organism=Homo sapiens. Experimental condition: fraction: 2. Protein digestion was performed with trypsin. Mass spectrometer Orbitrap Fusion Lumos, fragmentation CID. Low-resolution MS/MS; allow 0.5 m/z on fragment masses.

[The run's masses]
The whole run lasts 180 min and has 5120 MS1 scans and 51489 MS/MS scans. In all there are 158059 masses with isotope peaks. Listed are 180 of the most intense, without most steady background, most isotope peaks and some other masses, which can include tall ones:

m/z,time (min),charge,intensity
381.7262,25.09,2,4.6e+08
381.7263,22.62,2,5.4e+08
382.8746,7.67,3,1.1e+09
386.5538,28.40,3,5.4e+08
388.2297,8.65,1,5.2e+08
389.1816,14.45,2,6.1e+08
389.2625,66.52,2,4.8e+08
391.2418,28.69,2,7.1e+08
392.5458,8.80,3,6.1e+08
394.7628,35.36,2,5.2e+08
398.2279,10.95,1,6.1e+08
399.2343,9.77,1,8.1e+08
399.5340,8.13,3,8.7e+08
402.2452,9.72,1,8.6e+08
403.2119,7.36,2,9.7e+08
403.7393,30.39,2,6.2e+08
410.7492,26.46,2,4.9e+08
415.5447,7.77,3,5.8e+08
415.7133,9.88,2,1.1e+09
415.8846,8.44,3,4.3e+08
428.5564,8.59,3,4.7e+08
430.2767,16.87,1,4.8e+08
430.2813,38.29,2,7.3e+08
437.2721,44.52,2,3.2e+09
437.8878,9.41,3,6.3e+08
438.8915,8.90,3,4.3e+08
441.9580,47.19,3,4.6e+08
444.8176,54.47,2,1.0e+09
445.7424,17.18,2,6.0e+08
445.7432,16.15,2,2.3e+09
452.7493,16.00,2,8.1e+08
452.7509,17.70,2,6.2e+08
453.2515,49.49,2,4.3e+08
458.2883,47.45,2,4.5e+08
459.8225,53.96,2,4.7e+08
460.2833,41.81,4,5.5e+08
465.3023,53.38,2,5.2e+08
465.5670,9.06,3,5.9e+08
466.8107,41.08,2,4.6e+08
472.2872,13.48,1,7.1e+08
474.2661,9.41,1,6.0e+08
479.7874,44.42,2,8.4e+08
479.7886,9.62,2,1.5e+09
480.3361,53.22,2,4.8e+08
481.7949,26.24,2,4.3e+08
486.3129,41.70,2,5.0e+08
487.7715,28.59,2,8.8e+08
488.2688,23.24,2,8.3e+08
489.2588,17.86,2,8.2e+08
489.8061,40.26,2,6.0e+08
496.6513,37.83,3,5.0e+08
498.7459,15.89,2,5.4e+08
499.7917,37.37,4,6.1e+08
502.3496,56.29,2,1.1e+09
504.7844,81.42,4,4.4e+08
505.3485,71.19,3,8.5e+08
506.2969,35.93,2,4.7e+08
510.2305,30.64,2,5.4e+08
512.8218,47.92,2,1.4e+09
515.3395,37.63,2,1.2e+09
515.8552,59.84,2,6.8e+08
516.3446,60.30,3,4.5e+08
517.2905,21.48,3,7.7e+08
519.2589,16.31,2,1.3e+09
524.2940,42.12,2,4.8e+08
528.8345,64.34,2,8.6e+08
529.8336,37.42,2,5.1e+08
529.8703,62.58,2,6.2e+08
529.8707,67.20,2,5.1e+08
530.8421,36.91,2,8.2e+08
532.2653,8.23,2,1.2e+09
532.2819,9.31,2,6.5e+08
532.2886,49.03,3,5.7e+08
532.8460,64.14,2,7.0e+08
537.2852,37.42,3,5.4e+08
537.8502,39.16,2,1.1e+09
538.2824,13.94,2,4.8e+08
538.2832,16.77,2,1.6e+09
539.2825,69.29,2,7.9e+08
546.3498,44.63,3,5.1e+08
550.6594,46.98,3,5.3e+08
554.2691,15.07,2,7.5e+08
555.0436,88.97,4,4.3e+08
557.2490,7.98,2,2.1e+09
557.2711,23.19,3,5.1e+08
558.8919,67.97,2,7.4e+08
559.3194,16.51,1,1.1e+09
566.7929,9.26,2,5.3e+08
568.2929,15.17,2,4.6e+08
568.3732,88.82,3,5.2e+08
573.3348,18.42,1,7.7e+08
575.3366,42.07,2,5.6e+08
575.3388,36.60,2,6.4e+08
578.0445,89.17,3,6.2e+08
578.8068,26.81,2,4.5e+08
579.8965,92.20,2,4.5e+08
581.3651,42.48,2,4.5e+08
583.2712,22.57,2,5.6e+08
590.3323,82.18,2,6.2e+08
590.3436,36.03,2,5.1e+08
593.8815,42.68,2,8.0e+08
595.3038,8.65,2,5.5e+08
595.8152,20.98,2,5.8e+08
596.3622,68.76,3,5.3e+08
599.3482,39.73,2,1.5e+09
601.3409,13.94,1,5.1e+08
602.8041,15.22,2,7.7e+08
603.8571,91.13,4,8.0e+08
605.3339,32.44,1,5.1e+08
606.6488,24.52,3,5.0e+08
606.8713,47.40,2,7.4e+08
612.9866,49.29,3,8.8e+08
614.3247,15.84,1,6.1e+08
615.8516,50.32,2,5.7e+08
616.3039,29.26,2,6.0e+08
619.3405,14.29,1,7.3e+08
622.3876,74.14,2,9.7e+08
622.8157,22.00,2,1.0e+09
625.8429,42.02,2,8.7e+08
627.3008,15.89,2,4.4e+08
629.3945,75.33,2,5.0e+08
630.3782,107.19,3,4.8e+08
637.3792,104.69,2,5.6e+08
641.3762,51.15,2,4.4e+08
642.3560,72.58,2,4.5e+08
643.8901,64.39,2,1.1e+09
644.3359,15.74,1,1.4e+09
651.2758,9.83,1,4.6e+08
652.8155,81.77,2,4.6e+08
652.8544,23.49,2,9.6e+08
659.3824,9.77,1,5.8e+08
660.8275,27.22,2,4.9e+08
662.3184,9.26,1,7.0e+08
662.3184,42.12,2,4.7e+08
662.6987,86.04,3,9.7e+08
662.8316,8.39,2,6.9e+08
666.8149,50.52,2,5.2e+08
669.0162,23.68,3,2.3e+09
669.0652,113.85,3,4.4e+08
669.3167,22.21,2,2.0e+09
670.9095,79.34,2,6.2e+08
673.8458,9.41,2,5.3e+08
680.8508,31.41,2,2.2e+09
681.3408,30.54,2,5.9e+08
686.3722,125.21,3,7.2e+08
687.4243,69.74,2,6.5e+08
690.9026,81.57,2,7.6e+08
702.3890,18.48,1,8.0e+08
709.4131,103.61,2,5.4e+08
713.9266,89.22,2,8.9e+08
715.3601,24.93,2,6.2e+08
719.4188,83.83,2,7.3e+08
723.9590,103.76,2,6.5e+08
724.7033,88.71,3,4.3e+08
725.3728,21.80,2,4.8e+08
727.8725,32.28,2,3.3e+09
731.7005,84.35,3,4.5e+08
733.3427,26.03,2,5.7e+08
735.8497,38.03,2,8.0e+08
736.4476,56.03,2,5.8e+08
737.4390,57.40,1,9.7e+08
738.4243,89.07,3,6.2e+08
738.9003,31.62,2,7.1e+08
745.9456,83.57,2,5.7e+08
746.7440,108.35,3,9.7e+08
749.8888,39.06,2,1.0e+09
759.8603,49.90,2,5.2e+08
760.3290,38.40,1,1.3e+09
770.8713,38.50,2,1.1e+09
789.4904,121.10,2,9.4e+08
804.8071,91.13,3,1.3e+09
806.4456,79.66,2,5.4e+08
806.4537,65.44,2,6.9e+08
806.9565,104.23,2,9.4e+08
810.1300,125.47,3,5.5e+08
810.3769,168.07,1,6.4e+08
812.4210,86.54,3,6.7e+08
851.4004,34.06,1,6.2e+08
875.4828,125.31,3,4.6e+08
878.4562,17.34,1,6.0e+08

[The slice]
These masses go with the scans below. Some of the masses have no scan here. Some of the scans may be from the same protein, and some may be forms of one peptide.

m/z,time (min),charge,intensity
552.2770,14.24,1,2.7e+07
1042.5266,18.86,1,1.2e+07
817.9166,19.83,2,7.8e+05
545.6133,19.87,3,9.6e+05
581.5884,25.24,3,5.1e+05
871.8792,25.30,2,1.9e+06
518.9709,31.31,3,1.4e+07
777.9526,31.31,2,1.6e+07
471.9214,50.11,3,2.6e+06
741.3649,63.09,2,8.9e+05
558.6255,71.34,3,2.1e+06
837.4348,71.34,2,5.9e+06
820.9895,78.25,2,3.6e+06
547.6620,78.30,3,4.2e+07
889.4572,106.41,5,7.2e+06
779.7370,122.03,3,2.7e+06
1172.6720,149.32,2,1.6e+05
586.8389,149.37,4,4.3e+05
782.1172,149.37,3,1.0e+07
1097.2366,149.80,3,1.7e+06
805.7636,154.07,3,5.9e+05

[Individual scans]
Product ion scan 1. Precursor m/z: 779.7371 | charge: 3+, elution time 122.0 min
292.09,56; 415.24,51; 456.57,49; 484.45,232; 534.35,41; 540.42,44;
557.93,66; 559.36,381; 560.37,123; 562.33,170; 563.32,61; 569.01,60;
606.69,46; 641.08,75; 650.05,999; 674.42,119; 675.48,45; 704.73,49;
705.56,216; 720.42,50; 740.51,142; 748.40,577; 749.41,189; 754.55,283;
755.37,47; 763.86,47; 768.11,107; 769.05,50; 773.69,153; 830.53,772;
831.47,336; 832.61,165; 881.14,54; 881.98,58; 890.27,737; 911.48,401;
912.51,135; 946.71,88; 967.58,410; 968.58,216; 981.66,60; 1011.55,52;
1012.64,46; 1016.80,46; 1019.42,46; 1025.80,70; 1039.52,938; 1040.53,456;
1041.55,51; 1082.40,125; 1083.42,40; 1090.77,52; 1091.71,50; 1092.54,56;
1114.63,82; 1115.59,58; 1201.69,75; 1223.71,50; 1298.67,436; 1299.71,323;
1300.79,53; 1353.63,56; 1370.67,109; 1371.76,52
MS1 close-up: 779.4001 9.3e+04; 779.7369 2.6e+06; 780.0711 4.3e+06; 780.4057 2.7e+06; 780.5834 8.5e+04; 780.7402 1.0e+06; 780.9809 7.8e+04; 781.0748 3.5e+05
Explained peaks: 559.36 is y(5)+, 674.42 is y(6)+, 830.53 is y(8)+, 967.58 is y(9)+, 484.45 is y(9)++, 1114.63 is y(10)+, 557.93 is y(10)++, 1201.69 is y(11)+, 1298.67 is y(12)+, 650.05 is y(12)++, 415.24 is b(2)+, 562.33 is b(3)+, 748.40 is b(4)+, 911.48 is b(5)+, 1039.52 is b(6)+, 1223.71 is b(8)+, 1370.67 is b(9)+, 754.55 is b(10)++, 890.27 is b(13)++, 946.71 is b(14)++, 1082.40 is b(17)++, 1353.63 is b(9)-NH3+, 534.35 is a(3)+, 720.42 is a(4)+, 1011.55 is a(6)+, 560.37 is y(5)+ isotope, 563.32 is b(3)+ isotope, 675.48 is y(6)+ isotope, 749.41 is b(4)+ isotope, 831.47 is y(8)+ isotope, 912.51 is b(5)+ isotope, 968.58 is y(9)+ isotope, 1040.53 is b(6)+ isotope, 1115.59 is y(10)+ isotope, 1299.71 is y(12)+ isotope, 1371.76 is b(9)+ isotope
Assignment: [+229.1629]-ANFWYQPSFHGVDLSALR (99%)
From: Histone-arginine methyltransferase CARM1 (CARM1, Q86X55)

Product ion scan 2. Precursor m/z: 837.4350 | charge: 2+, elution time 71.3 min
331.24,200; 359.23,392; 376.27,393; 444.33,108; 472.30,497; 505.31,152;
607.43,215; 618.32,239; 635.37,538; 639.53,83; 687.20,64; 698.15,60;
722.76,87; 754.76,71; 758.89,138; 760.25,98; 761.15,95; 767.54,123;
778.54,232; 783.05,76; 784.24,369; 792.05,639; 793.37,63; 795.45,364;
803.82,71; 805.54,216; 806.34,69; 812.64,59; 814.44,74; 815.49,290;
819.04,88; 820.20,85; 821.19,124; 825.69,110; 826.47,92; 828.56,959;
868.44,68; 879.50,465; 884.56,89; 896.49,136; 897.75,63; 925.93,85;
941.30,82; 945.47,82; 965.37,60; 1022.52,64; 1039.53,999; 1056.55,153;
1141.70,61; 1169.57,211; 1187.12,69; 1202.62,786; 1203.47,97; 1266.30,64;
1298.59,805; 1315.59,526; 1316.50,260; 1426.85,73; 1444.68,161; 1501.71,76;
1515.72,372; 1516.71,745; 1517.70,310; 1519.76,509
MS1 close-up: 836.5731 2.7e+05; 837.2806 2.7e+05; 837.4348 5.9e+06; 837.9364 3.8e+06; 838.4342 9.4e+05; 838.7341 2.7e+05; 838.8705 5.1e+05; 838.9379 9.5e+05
Explained peaks: 376.27 is y(1)+, 505.31 is y(2)+, 618.32 is y(3)+, 778.54 is y(4)+, 879.50 is y(5)+, 1039.53 is y(6)+, 1202.62 is y(7)+, 1315.59 is y(8)+, 359.23 is b(1)+, 472.30 is b(2)+, 635.37 is b(3)+, 795.45 is b(4)+, 896.49 is b(5)+, 1056.55 is b(6)+, 1169.57 is b(7)+, 1298.59 is b(8)+, 1022.52 is y(6)-NH3+, 331.24 is a(1)+, 444.33 is a(2)+, 607.43 is a(3)+, 868.44 is a(5)+, 1141.70 is a(7)+, 828.56 is p-H2O++, 1203.47 is y(7)+ isotope, 1316.50 is y(8)+ isotope
Assignment: [+229.1629]-ELYC[+57.0215]TC[+57.0215]LEK[+229.1629] (99%)
From: Origin recognition complex subunit 3 (ORC3, Q9UBD5)

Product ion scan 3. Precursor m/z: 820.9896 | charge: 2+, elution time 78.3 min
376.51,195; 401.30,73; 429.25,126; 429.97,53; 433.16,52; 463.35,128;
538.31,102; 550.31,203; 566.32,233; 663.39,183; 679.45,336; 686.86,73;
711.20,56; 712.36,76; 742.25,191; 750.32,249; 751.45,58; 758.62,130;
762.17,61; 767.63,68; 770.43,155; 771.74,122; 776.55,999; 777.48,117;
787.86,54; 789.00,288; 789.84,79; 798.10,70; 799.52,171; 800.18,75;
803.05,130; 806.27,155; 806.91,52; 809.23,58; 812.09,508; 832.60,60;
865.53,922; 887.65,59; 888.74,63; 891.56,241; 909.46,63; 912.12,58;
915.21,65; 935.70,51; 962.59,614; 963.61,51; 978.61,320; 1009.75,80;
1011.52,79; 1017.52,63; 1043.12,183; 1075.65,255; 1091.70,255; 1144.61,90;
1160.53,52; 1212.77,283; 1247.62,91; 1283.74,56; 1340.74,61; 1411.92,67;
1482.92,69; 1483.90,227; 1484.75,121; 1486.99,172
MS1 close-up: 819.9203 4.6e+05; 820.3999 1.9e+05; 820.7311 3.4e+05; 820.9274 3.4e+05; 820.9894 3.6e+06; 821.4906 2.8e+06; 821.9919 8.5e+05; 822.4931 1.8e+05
Explained peaks: 463.35 is y(2)+, 550.31 is y(3)+, 663.39 is y(4)+, 776.55 is y(5)+, 891.56 is y(6)+, 962.59 is y(7)+, 1075.65 is y(8)+, 1212.77 is y(9)+, 1340.74 is y(10)+, 429.25 is b(2)+, 566.32 is b(3)+, 679.45 is b(4)+, 865.53 is b(6)+, 978.61 is b(7)+, 1091.70 is b(8)+, 758.62 is y(5)-H2O+, 401.30 is a(2)+, 538.31 is a(3)+, 812.09 is p-H2O++, 777.48 is y(5)+ isotope, 963.61 is y(7)+ isotope
Assignment: [+229.1629]-AQHLADILSSK[+229.1629] (99%)
From: Probable ATP-dependent RNA helicase DDX20 (DDX20, Q9UHI6)

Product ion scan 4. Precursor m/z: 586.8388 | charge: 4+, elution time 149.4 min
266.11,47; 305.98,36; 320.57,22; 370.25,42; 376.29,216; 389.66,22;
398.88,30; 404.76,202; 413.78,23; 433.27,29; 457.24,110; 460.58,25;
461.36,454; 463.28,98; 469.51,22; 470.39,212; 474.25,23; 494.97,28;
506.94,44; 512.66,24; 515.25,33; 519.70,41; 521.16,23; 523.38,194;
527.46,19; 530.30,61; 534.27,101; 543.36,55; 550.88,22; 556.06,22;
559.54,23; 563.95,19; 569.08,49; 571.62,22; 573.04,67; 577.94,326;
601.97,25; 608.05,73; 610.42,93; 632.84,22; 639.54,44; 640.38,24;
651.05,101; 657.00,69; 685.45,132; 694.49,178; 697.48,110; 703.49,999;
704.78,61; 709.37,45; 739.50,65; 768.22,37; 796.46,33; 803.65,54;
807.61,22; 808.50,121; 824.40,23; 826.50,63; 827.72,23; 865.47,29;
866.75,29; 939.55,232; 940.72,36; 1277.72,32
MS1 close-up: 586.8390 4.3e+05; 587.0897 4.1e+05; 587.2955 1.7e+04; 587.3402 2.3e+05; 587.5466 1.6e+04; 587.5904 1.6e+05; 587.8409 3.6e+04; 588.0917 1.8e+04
Explained peaks: 376.29 is y(1)+, 523.38 is y(2)+, 610.42 is y(3)+, 697.48 is y(4)+, 534.27 is y(7)++, 703.49 is y(10)++, 803.65 is y(12)++, 543.36 is b(3)+, 739.50 is b(5)+, 826.50 is b(6)+, 939.55 is b(7)+, 470.39 is b(7)++, 1277.72 is b(10)+, 639.54 is b(10)++, 694.49 is y(10)-H2O++, 808.50 is b(6)-H2O+, 461.36 is b(7)-H2O++, 940.72 is b(7)+ isotope
Assignment: [+229.1629]-EALPVSLPQIPC[+57.0215]LSSFK[+229.1629] (99%)
From: Probable ATP-dependent RNA helicase DDX20 (DDX20, Q9UHI6)

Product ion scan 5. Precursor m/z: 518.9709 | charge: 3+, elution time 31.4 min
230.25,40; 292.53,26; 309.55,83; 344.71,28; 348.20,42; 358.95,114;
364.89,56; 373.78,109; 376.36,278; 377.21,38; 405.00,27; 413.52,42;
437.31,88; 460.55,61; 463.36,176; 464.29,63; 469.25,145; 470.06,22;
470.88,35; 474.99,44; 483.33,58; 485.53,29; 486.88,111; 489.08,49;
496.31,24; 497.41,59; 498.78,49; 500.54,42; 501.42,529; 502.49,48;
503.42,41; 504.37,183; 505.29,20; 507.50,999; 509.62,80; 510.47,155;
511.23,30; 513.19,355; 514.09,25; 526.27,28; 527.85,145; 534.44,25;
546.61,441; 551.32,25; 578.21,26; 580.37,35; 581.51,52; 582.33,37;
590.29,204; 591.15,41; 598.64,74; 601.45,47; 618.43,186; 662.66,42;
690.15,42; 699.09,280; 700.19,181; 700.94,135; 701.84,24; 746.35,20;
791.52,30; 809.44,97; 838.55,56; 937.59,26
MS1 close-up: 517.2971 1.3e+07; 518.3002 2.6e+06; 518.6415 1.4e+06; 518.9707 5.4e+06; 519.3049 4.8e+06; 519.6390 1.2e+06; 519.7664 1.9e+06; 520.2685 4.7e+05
Explained peaks: 376.36 is y(1)+, 504.37 is y(2)+, 618.43 is y(3)+, 373.78 is y(4)++, 527.85 is y(7)++, 501.42 is b(3)+, 809.44 is b(6)+, 937.59 is b(7)+, 469.25 is b(7)++, 590.29 is b(9)++, 601.45 is y(3)-NH3+, 483.33 is b(3)-H2O+, 791.52 is b(6)-H2O+, 513.19 is p-H2O+++, 377.21 is y(1)+ isotope, 502.49 is b(3)+ isotope, 505.29 is y(2)+ isotope
Assignment: [+229.1629]-VATPPNQNQK[+229.1629] (99%)
From: Transmembrane protein 214 (TMEM214, Q6NUQ4)

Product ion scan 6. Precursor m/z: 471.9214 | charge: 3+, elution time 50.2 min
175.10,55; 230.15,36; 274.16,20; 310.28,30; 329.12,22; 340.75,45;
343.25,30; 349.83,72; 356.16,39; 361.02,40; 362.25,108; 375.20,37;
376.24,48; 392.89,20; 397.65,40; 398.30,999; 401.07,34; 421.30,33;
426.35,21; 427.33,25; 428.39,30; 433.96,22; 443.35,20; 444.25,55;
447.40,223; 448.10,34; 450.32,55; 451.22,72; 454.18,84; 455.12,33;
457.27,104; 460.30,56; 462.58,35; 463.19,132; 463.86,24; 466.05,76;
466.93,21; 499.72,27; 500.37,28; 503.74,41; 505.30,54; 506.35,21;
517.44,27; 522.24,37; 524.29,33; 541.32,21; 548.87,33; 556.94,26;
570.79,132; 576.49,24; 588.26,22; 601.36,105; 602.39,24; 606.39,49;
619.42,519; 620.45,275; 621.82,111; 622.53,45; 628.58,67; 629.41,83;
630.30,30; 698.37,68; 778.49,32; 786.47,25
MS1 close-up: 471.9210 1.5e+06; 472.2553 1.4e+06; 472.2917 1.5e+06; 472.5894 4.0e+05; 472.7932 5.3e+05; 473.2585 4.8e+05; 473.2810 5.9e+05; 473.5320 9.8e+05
Explained peaks: 175.10 is y(1)+, 274.16 is y(2)+, 421.30 is y(3)+, 522.24 is y(4)+, 619.42 is y(5)+, 524.29 is b(2)+, 398.30 is b(4)++, 570.79 is b(7)++, 601.36 is y(5)-H2O+, 602.39 is y(5)-H2O+ isotope
Assignment: [+229.1629]-YMRDPTFVR (98%)
From: Probable ATP-dependent RNA helicase DDX20 (DDX20, Q9UHI6)

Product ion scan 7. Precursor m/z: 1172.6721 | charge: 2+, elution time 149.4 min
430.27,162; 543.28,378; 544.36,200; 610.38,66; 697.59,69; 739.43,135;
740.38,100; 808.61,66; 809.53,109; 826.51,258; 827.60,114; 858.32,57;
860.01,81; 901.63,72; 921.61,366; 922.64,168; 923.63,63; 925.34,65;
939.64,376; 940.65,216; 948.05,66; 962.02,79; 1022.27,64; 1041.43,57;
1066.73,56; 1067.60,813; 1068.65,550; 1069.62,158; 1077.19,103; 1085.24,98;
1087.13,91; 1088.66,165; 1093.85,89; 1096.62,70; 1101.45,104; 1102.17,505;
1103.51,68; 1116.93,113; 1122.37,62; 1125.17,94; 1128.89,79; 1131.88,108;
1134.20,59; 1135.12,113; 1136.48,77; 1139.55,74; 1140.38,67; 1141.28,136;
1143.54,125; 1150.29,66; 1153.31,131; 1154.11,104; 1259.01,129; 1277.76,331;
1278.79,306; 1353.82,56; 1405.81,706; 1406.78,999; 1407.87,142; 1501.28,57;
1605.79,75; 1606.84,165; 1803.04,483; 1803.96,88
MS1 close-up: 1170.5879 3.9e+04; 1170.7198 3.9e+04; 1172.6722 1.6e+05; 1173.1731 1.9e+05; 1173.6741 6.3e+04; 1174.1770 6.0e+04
Same neutral mass as scan 4, in a different charge state and at about the same time. The peaks in common include scan 4's b(3)+, b(5)+, b(6)+, b(7)+, b(10)+, y(3)+ and y(4)+.
Explained peaks: 610.38 is y(3)+, 697.59 is y(4)+, 1067.60 is y(7)+, 1405.81 is y(10)+, 1605.79 is y(12)+, 901.63 is y(14)++, 430.27 is b(2)+, 543.28 is b(3)+, 739.43 is b(5)+, 826.51 is b(6)+, 939.64 is b(7)+, 1277.76 is b(10)+, 808.61 is b(6)-H2O+, 921.61 is b(7)-H2O+, 827.60 is b(6)+ isotope, 922.64 is b(7)-H2O+ isotope, 940.65 is b(7)+ isotope, 1068.65 is y(7)+ isotope, 1278.79 is b(10)+ isotope
Assignment: [+229.1629]-EALPVSLPQIPC[+57.0215]LSSFK[+229.1629] (99%)
From: Probable ATP-dependent RNA helicase DDX20 (DDX20, Q9UHI6)

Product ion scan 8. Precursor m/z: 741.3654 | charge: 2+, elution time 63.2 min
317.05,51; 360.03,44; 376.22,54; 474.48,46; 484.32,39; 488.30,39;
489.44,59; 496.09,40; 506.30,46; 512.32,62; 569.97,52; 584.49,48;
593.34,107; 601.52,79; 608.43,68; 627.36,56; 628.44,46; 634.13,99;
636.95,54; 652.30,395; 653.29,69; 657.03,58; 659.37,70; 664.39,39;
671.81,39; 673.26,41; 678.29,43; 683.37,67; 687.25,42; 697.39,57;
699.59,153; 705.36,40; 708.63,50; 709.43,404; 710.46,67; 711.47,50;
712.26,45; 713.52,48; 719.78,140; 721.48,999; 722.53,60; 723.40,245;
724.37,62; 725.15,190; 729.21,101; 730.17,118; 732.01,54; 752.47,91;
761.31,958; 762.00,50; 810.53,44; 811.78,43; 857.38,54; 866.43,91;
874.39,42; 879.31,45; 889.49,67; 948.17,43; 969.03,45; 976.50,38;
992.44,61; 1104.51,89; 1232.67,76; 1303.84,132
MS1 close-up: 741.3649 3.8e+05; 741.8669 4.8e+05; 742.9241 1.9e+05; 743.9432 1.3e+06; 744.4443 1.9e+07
Explained peaks: 506.30 is y(4)+, 593.34 is y(5)+, 664.39 is y(6)+, 761.31 is y(7)+, 874.39 is y(8)+, 608.43 is b(4)+, 721.48 is b(5)+, 889.49 is b(7)+, 976.50 is b(8)+, 1104.51 is b(9)+, 1232.67 is b(10)+, 1303.84 is b(11)+, 488.30 is y(4)-H2O+, 857.38 is y(8)-NH3+, 376.22 is a(2)+, 722.53 is b(5)+ isotope
Assignment: [+229.1629]-SSGFLPASQQAC[+57.0215] (99%)
From: Transmembrane protein 214 (TMEM214, Q6NUQ4)

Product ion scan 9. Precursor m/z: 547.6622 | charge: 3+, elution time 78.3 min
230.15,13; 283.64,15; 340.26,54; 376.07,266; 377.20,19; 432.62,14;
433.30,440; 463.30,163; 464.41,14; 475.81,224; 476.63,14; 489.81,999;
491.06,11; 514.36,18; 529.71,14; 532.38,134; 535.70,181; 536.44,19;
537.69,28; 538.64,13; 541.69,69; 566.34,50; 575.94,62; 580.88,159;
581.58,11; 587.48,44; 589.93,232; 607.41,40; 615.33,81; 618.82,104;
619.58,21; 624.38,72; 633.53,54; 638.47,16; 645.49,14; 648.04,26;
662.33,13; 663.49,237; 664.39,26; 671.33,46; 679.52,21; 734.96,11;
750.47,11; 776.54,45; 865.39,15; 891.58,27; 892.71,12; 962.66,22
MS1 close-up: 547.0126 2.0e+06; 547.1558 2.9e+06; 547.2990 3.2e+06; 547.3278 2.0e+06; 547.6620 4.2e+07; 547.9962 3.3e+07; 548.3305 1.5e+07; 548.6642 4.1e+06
Same neutral mass as scan 3, at another charge and at about the same time. Shared peaks include that scan's b(3)+, b(4)+, y(2)+, y(4)+, y(5)+, y(6)+ and y(7)+.
Explained peaks: 463.30 is y(2)+, 663.49 is y(4)+, 776.54 is y(5)+, 891.58 is y(6)+, 962.66 is y(7)+, 566.34 is b(3)+, 679.52 is b(4)+, 340.26 is b(4)++, 750.47 is b(5)+, 376.07 is b(5)++, 433.30 is b(6)++, 489.81 is b(7)++, 589.93 is b(9)++, 633.53 is b(10)++, 532.38 is y(3)-H2O+, 580.88 is b(9)-H2O++, 624.38 is b(10)-H2O++, 541.69 is p-H2O+++, 464.41 is y(2)+ isotope, 664.39 is y(4)+ isotope, 892.71 is y(6)+ isotope
Assignment: [+229.1629]-AQHLADILSSK[+229.1629] (99%)
From: Probable ATP-dependent RNA helicase DDX20 (DDX20, Q9UHI6)

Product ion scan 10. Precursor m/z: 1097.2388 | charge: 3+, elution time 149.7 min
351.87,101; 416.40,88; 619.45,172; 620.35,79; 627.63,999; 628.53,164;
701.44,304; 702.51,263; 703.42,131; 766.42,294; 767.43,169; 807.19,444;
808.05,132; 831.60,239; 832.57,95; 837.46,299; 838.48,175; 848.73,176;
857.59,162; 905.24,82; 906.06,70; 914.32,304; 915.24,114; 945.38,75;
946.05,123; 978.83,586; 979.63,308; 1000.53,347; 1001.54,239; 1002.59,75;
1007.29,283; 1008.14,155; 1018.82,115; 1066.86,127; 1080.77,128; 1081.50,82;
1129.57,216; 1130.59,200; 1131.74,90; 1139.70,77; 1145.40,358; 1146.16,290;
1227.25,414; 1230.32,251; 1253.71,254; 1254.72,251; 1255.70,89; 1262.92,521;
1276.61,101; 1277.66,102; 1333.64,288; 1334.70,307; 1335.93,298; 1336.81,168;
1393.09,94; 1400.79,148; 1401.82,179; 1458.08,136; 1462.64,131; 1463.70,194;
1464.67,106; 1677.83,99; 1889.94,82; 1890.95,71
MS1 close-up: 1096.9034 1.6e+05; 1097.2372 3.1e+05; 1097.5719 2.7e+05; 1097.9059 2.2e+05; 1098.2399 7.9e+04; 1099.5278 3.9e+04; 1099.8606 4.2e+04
Explained peaks: 767.43 is y(4)+, 838.48 is y(5)+, 1001.54 is y(6)+, 1130.59 is y(7)+, 1277.66 is y(8)+, 1334.70 is y(9)+, 1463.70 is y(10)+, 1677.83 is y(12)+, 1889.94 is y(14)+, 945.38 is y(14)++, 1230.32 is y(19)++, 351.87 is b(2)++, 831.60 is b(3)+, 416.40 is b(3)++, 1253.71 is b(7)+, 627.63 is b(7)++, 1400.79 is b(8)+, 807.19 is b(10)++, 857.59 is b(11)++, 914.32 is b(12)++, 978.83 is b(13)++, 1007.29 is b(14)++, 1080.77 is b(15)++, 1145.40 is b(16)++, 1393.09 is b(20)++, 1458.08 is b(21)++, 848.73 is b(11)-H2O++, 905.24 is b(12)-H2O++, 832.57 is b(3)+ isotope, 1002.59 is y(6)+ isotope, 1131.74 is y(7)+ isotope, 1254.72 is b(7)+ isotope, 1464.67 is y(10)+ isotope, 1890.95 is y(14)+ isotope
Assignment: [+229.1629]-K[+229.1629]DEPPLDFPDTLEGFEYAFN[+0.9840]EK[+229.1629] (75%); else [+229.1629]-K[+229.1629]DEPPLDFPDTLEGFEYAFNEK[+229.1629] selected as M+1 (10%)
From: Cotranscriptional regulator ARB2A (ARB2A, Q8WUF8)

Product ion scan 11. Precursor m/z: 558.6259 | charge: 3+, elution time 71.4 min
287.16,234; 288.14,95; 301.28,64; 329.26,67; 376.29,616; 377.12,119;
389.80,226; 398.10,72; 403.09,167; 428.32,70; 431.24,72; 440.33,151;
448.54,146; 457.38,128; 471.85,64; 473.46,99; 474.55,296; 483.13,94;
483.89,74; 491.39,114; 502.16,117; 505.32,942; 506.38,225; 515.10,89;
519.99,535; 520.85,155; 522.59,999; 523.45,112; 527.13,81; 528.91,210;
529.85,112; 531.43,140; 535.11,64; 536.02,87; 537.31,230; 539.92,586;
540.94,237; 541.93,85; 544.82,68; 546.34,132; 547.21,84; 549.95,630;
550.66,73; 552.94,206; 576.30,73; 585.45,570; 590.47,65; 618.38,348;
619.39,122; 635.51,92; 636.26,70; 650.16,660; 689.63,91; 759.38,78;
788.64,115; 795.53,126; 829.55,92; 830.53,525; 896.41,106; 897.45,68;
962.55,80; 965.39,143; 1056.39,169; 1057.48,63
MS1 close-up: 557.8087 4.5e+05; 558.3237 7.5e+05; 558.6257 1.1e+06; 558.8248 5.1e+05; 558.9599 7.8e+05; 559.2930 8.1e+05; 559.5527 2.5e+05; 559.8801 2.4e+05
Same neutral mass as scan 2, in a different charge state and at about the same time. The peaks in common include scan 2's b(3)+, b(4)+, b(5)+, b(6)+, y(1)+, y(2)+ and y(3)+.
Explained peaks: 376.29 is y(1)+, 505.32 is y(2)+, 618.38 is y(3)+, 389.80 is y(4)++, 440.33 is y(5)++, 635.51 is b(3)+, 795.53 is b(4)+, 398.10 is b(4)++, 896.41 is b(5)+, 1056.39 is b(6)+, 528.91 is b(6)++, 585.45 is b(7)++, 650.16 is b(8)++, 431.24 is y(5)-H2O++, 576.30 is b(7)-H2O++, 519.99 is b(6)-H2O++ or y(6)++, 552.94 is p-H2O+++, 377.12 is y(1)+ isotope, 506.38 is y(2)+ isotope, 619.39 is y(3)+ isotope, 897.45 is b(5)+ isotope, 1057.48 is b(6)+ isotope
Assignment: [+229.1629]-ELYC[+57.0215]TC[+57.0215]LEK[+229.1629] (99%)
From: Origin recognition complex subunit 3 (ORC3, Q9UBD5)

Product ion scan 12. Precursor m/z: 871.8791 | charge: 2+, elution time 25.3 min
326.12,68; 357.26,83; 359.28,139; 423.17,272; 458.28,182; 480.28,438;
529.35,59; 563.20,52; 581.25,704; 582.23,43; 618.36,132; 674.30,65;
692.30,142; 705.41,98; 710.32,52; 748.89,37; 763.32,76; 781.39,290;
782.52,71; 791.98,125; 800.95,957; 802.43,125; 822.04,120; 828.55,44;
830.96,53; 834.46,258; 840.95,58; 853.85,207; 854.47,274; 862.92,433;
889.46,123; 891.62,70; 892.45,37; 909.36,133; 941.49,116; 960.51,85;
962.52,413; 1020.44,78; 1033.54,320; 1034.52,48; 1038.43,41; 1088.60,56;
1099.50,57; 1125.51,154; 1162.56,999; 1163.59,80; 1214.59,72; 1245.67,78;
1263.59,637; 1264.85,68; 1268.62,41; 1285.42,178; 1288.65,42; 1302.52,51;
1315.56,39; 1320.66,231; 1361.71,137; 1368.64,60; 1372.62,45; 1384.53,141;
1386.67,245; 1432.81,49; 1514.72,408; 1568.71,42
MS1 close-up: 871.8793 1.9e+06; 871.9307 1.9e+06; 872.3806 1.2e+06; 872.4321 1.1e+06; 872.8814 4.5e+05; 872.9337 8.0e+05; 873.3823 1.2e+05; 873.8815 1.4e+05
Explained peaks: 326.12 is y(2)+, 423.17 is y(3)+, 480.28 is y(4)+, 581.25 is y(5)+, 710.32 is y(6)+, 781.39 is y(7)+, 909.36 is y(8)+, 1038.43 is y(9)+, 1125.51 is y(10)+, 1285.42 is y(11)+, 1384.53 is y(12)+, 359.28 is b(1)+, 458.28 is b(2)+, 618.36 is b(3)+, 705.41 is b(4)+, 834.46 is b(5)+, 962.52 is b(6)+, 1033.54 is b(7)+, 1162.56 is b(8)+, 1263.59 is b(9)+, 1320.66 is b(10)+, 1568.71 is b(12)+, 692.30 is y(6)-H2O+, 763.32 is y(7)-H2O+, 1020.44 is y(9)-H2O+, 1268.62 is y(11)-NH3+, 1245.67 is b(9)-H2O+, 1302.52 is b(10)-H2O+, 862.92 is p-H2O++, 582.23 is y(5)+ isotope, 782.52 is y(7)+ isotope, 1034.52 is b(7)+ isotope, 1163.59 is b(8)+ isotope
Assignment: [+229.1629]-EVC[+57.0215]SEQAETGPC[+47.9847]R (90%)
From: Amyloid-beta precursor protein (APP, P05067)

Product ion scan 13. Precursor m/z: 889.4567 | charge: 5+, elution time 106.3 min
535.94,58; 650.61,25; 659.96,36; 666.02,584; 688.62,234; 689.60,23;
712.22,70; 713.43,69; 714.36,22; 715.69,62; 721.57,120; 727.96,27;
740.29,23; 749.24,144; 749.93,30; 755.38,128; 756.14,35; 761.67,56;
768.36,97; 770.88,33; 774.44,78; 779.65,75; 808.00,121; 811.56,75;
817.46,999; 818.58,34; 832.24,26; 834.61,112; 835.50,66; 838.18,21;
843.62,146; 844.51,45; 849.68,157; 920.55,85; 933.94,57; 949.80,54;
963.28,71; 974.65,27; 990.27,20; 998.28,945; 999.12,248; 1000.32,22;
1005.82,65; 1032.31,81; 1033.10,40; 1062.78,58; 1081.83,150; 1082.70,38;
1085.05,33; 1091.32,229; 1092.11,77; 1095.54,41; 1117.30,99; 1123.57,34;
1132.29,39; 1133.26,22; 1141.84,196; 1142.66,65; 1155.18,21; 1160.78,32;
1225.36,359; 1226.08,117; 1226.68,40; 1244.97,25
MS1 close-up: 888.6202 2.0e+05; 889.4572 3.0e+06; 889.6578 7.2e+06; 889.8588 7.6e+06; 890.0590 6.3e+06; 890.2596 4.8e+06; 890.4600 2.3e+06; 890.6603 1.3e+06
Explained peaks: 998.28 is y(16)++, 1091.32 is y(18)++, 1141.84 is y(19)++, 1117.30 is y(29)+++, 834.61 is b(5)+, 1095.54 is b(7)+, 1032.31 is b(16)++, 1081.83 is b(17)++, 1160.78 is b(19)++, 1225.36 is b(20)++, 849.68 is b(21)+++, 817.46 is b(20)+++ or b(5)-NH3+, 843.62 is y(13)++ or b(21)-H2O+++, 835.50 is b(5)+ isotope
Assignment: [+229.1629]-VYNLDFNPPHVHGIDDVTGEPLVQQEDDK[+229.1629]PEAVAAR (99%)
From: Adenylate kinase 4, mitochondrial (AK4, P27144)

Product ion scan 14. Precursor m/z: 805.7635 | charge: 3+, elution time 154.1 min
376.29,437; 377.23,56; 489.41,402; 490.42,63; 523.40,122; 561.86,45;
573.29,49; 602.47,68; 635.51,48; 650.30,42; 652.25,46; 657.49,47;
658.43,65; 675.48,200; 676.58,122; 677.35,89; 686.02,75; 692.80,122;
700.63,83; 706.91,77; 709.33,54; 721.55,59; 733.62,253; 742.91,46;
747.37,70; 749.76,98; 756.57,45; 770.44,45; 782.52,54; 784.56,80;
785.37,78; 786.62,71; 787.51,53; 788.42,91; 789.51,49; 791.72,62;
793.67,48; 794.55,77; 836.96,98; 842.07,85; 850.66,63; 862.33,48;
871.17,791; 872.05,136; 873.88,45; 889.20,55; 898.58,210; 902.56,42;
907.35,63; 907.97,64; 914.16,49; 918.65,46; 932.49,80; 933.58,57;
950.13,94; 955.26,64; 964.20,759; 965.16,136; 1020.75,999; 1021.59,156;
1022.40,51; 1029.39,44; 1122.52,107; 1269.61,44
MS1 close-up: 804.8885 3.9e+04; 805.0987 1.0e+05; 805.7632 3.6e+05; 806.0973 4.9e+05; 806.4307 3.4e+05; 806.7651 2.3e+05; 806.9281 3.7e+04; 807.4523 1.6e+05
Explained peaks: 376.29 is y(1)+, 489.41 is y(2)+, 675.48 is y(3)+, 932.49 is y(5)+, 523.40 is y(6)++, 902.56 is b(6)+, 1122.52 is b(8)+, 561.86 is b(8)++, 1269.61 is b(9)+, 635.51 is b(9)++, 686.02 is b(10)++, 871.17 is b(13)++, 964.20 is b(14)++, 1020.75 is b(15)++, 658.43 is y(3)-NH3+, 733.62 is b(11)-H2O++, 377.23 is y(1)+ isotope, 490.42 is y(2)+ isotope, 933.58 is y(5)+ isotope
Assignment: [+229.1629]-LDAQNMGYFTLQEWLK[+229.1629] (99%)
From: DCN1-like protein 4 (DCUN1D4, Q92564)

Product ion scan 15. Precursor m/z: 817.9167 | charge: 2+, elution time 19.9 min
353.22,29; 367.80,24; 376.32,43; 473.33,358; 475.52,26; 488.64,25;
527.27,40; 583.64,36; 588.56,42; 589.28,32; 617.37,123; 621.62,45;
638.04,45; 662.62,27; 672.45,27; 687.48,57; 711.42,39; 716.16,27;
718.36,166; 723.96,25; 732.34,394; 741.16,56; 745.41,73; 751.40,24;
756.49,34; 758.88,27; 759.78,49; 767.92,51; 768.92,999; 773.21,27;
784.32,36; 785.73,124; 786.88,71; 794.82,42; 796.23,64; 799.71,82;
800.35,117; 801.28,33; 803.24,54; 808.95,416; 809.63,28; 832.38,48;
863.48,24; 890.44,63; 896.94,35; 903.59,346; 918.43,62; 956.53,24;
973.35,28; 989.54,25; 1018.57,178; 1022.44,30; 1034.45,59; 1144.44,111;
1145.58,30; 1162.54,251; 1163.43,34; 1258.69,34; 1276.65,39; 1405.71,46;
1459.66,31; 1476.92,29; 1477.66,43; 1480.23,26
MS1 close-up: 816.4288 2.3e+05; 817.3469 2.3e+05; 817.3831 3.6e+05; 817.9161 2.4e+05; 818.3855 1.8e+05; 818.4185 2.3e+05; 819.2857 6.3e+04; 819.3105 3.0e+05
Explained peaks: 376.32 is y(1)+, 473.33 is y(2)+, 745.41 is y(5)+, 903.59 is y(7)+, 1018.57 is y(8)+, 1276.65 is y(10)+, 617.37 is b(3)+, 732.34 is b(4)+, 803.24 is b(5)+, 890.44 is b(6)+, 1034.45 is b(8)+, 1162.54 is b(9)+, 1258.69 is y(10)-H2O+, 1144.44 is b(9)-H2O+, 589.28 is a(3)+, 808.95 is p-H2O++, 1163.43 is b(9)+ isotope
Assignment: [+229.1629]-EEEDASGSQPK[+229.1629] (99%)
From: Origin recognition complex subunit 3 (ORC3, Q9UBD5)

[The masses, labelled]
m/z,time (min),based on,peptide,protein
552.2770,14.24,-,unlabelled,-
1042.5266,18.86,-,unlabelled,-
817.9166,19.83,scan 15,[+229.1629]-EEEDASGSQPK[+229.1629],ORC3
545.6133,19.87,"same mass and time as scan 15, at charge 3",[+229.1629]-EEEDASGSQPK[+229.1629],ORC3
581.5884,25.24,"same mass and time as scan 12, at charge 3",[+229.1629]-EVC[+57.0215]SEQAETGPC[+47.9847]R,APP
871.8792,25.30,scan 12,[+229.1629]-EVC[+57.0215]SEQAETGPC[+47.9847]R,APP
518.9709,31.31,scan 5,[+229.1629]-VATPPNQNQK[+229.1629],TMEM214
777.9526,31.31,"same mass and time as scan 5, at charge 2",[+229.1629]-VATPPNQNQK[+229.1629],TMEM214
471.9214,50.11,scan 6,[+229.1629]-YMRDPTFVR,DDX20
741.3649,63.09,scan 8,[+229.1629]-SSGFLPASQQAC[+57.0215],TMEM214
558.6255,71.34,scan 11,[+229.1629]-ELYC[+57.0215]TC[+57.0215]LEK[+229.1629],ORC3
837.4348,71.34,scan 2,[+229.1629]-ELYC[+57.0215]TC[+57.0215]LEK[+229.1629],ORC3
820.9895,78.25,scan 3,[+229.1629]-AQHLADILSSK[+229.1629],DDX20
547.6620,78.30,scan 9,[+229.1629]-AQHLADILSSK[+229.1629],DDX20
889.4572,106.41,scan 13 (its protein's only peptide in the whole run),[+229.1629]-VYNLDFNPPHVHGIDDVTGEPLVQQEDDK[+229.1629]PEAVAAR,AK4 (rests on one peptide)
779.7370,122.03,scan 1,[+229.1629]-ANFWYQPSFHGVDLSALR,CARM1
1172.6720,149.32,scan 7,[+229.1629]-EALPVSLPQIPC[+57.0215]LSSFK[+229.1629],DDX20
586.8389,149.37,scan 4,[+229.1629]-EALPVSLPQIPC[+57.0215]LSSFK[+229.1629],DDX20
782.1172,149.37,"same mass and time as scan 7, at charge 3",[+229.1629]-EALPVSLPQIPC[+57.0215]LSSFK[+229.1629],DDX20
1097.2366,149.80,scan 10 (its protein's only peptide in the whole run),[+229.1629]-K[+229.1629]DEPPLDFPDTLEGFEYAFN[+0.9840]EK[+229.1629] (uncertain),ARB2A (rests on one peptide)
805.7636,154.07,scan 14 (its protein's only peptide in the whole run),[+229.1629]-LDAQNMGYFTLQEWLK[+229.1629],DCUN1D4 (rests on one peptide)

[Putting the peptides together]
- Scans 2, 11 and 15: 2 peptides of Origin recognition complex subunit 3 (ORC3, Q9UBD5). These scans cover residues 437-445 and 509-519 of its 711 residues.
- Scans 3, 4, 6, 7 and 9: 3 peptides of Probable ATP-dependent RNA helicase DDX20 (DDX20, Q9UHI6). These scans cover residues 257-265, 322-332 and 566-582 of its 824 residues.
- Scans 5 and 8: 2 peptides of Transmembrane protein 214 (TMEM214, Q6NUQ4). These scans cover residues 95-104 and 518-529 of its 689 residues.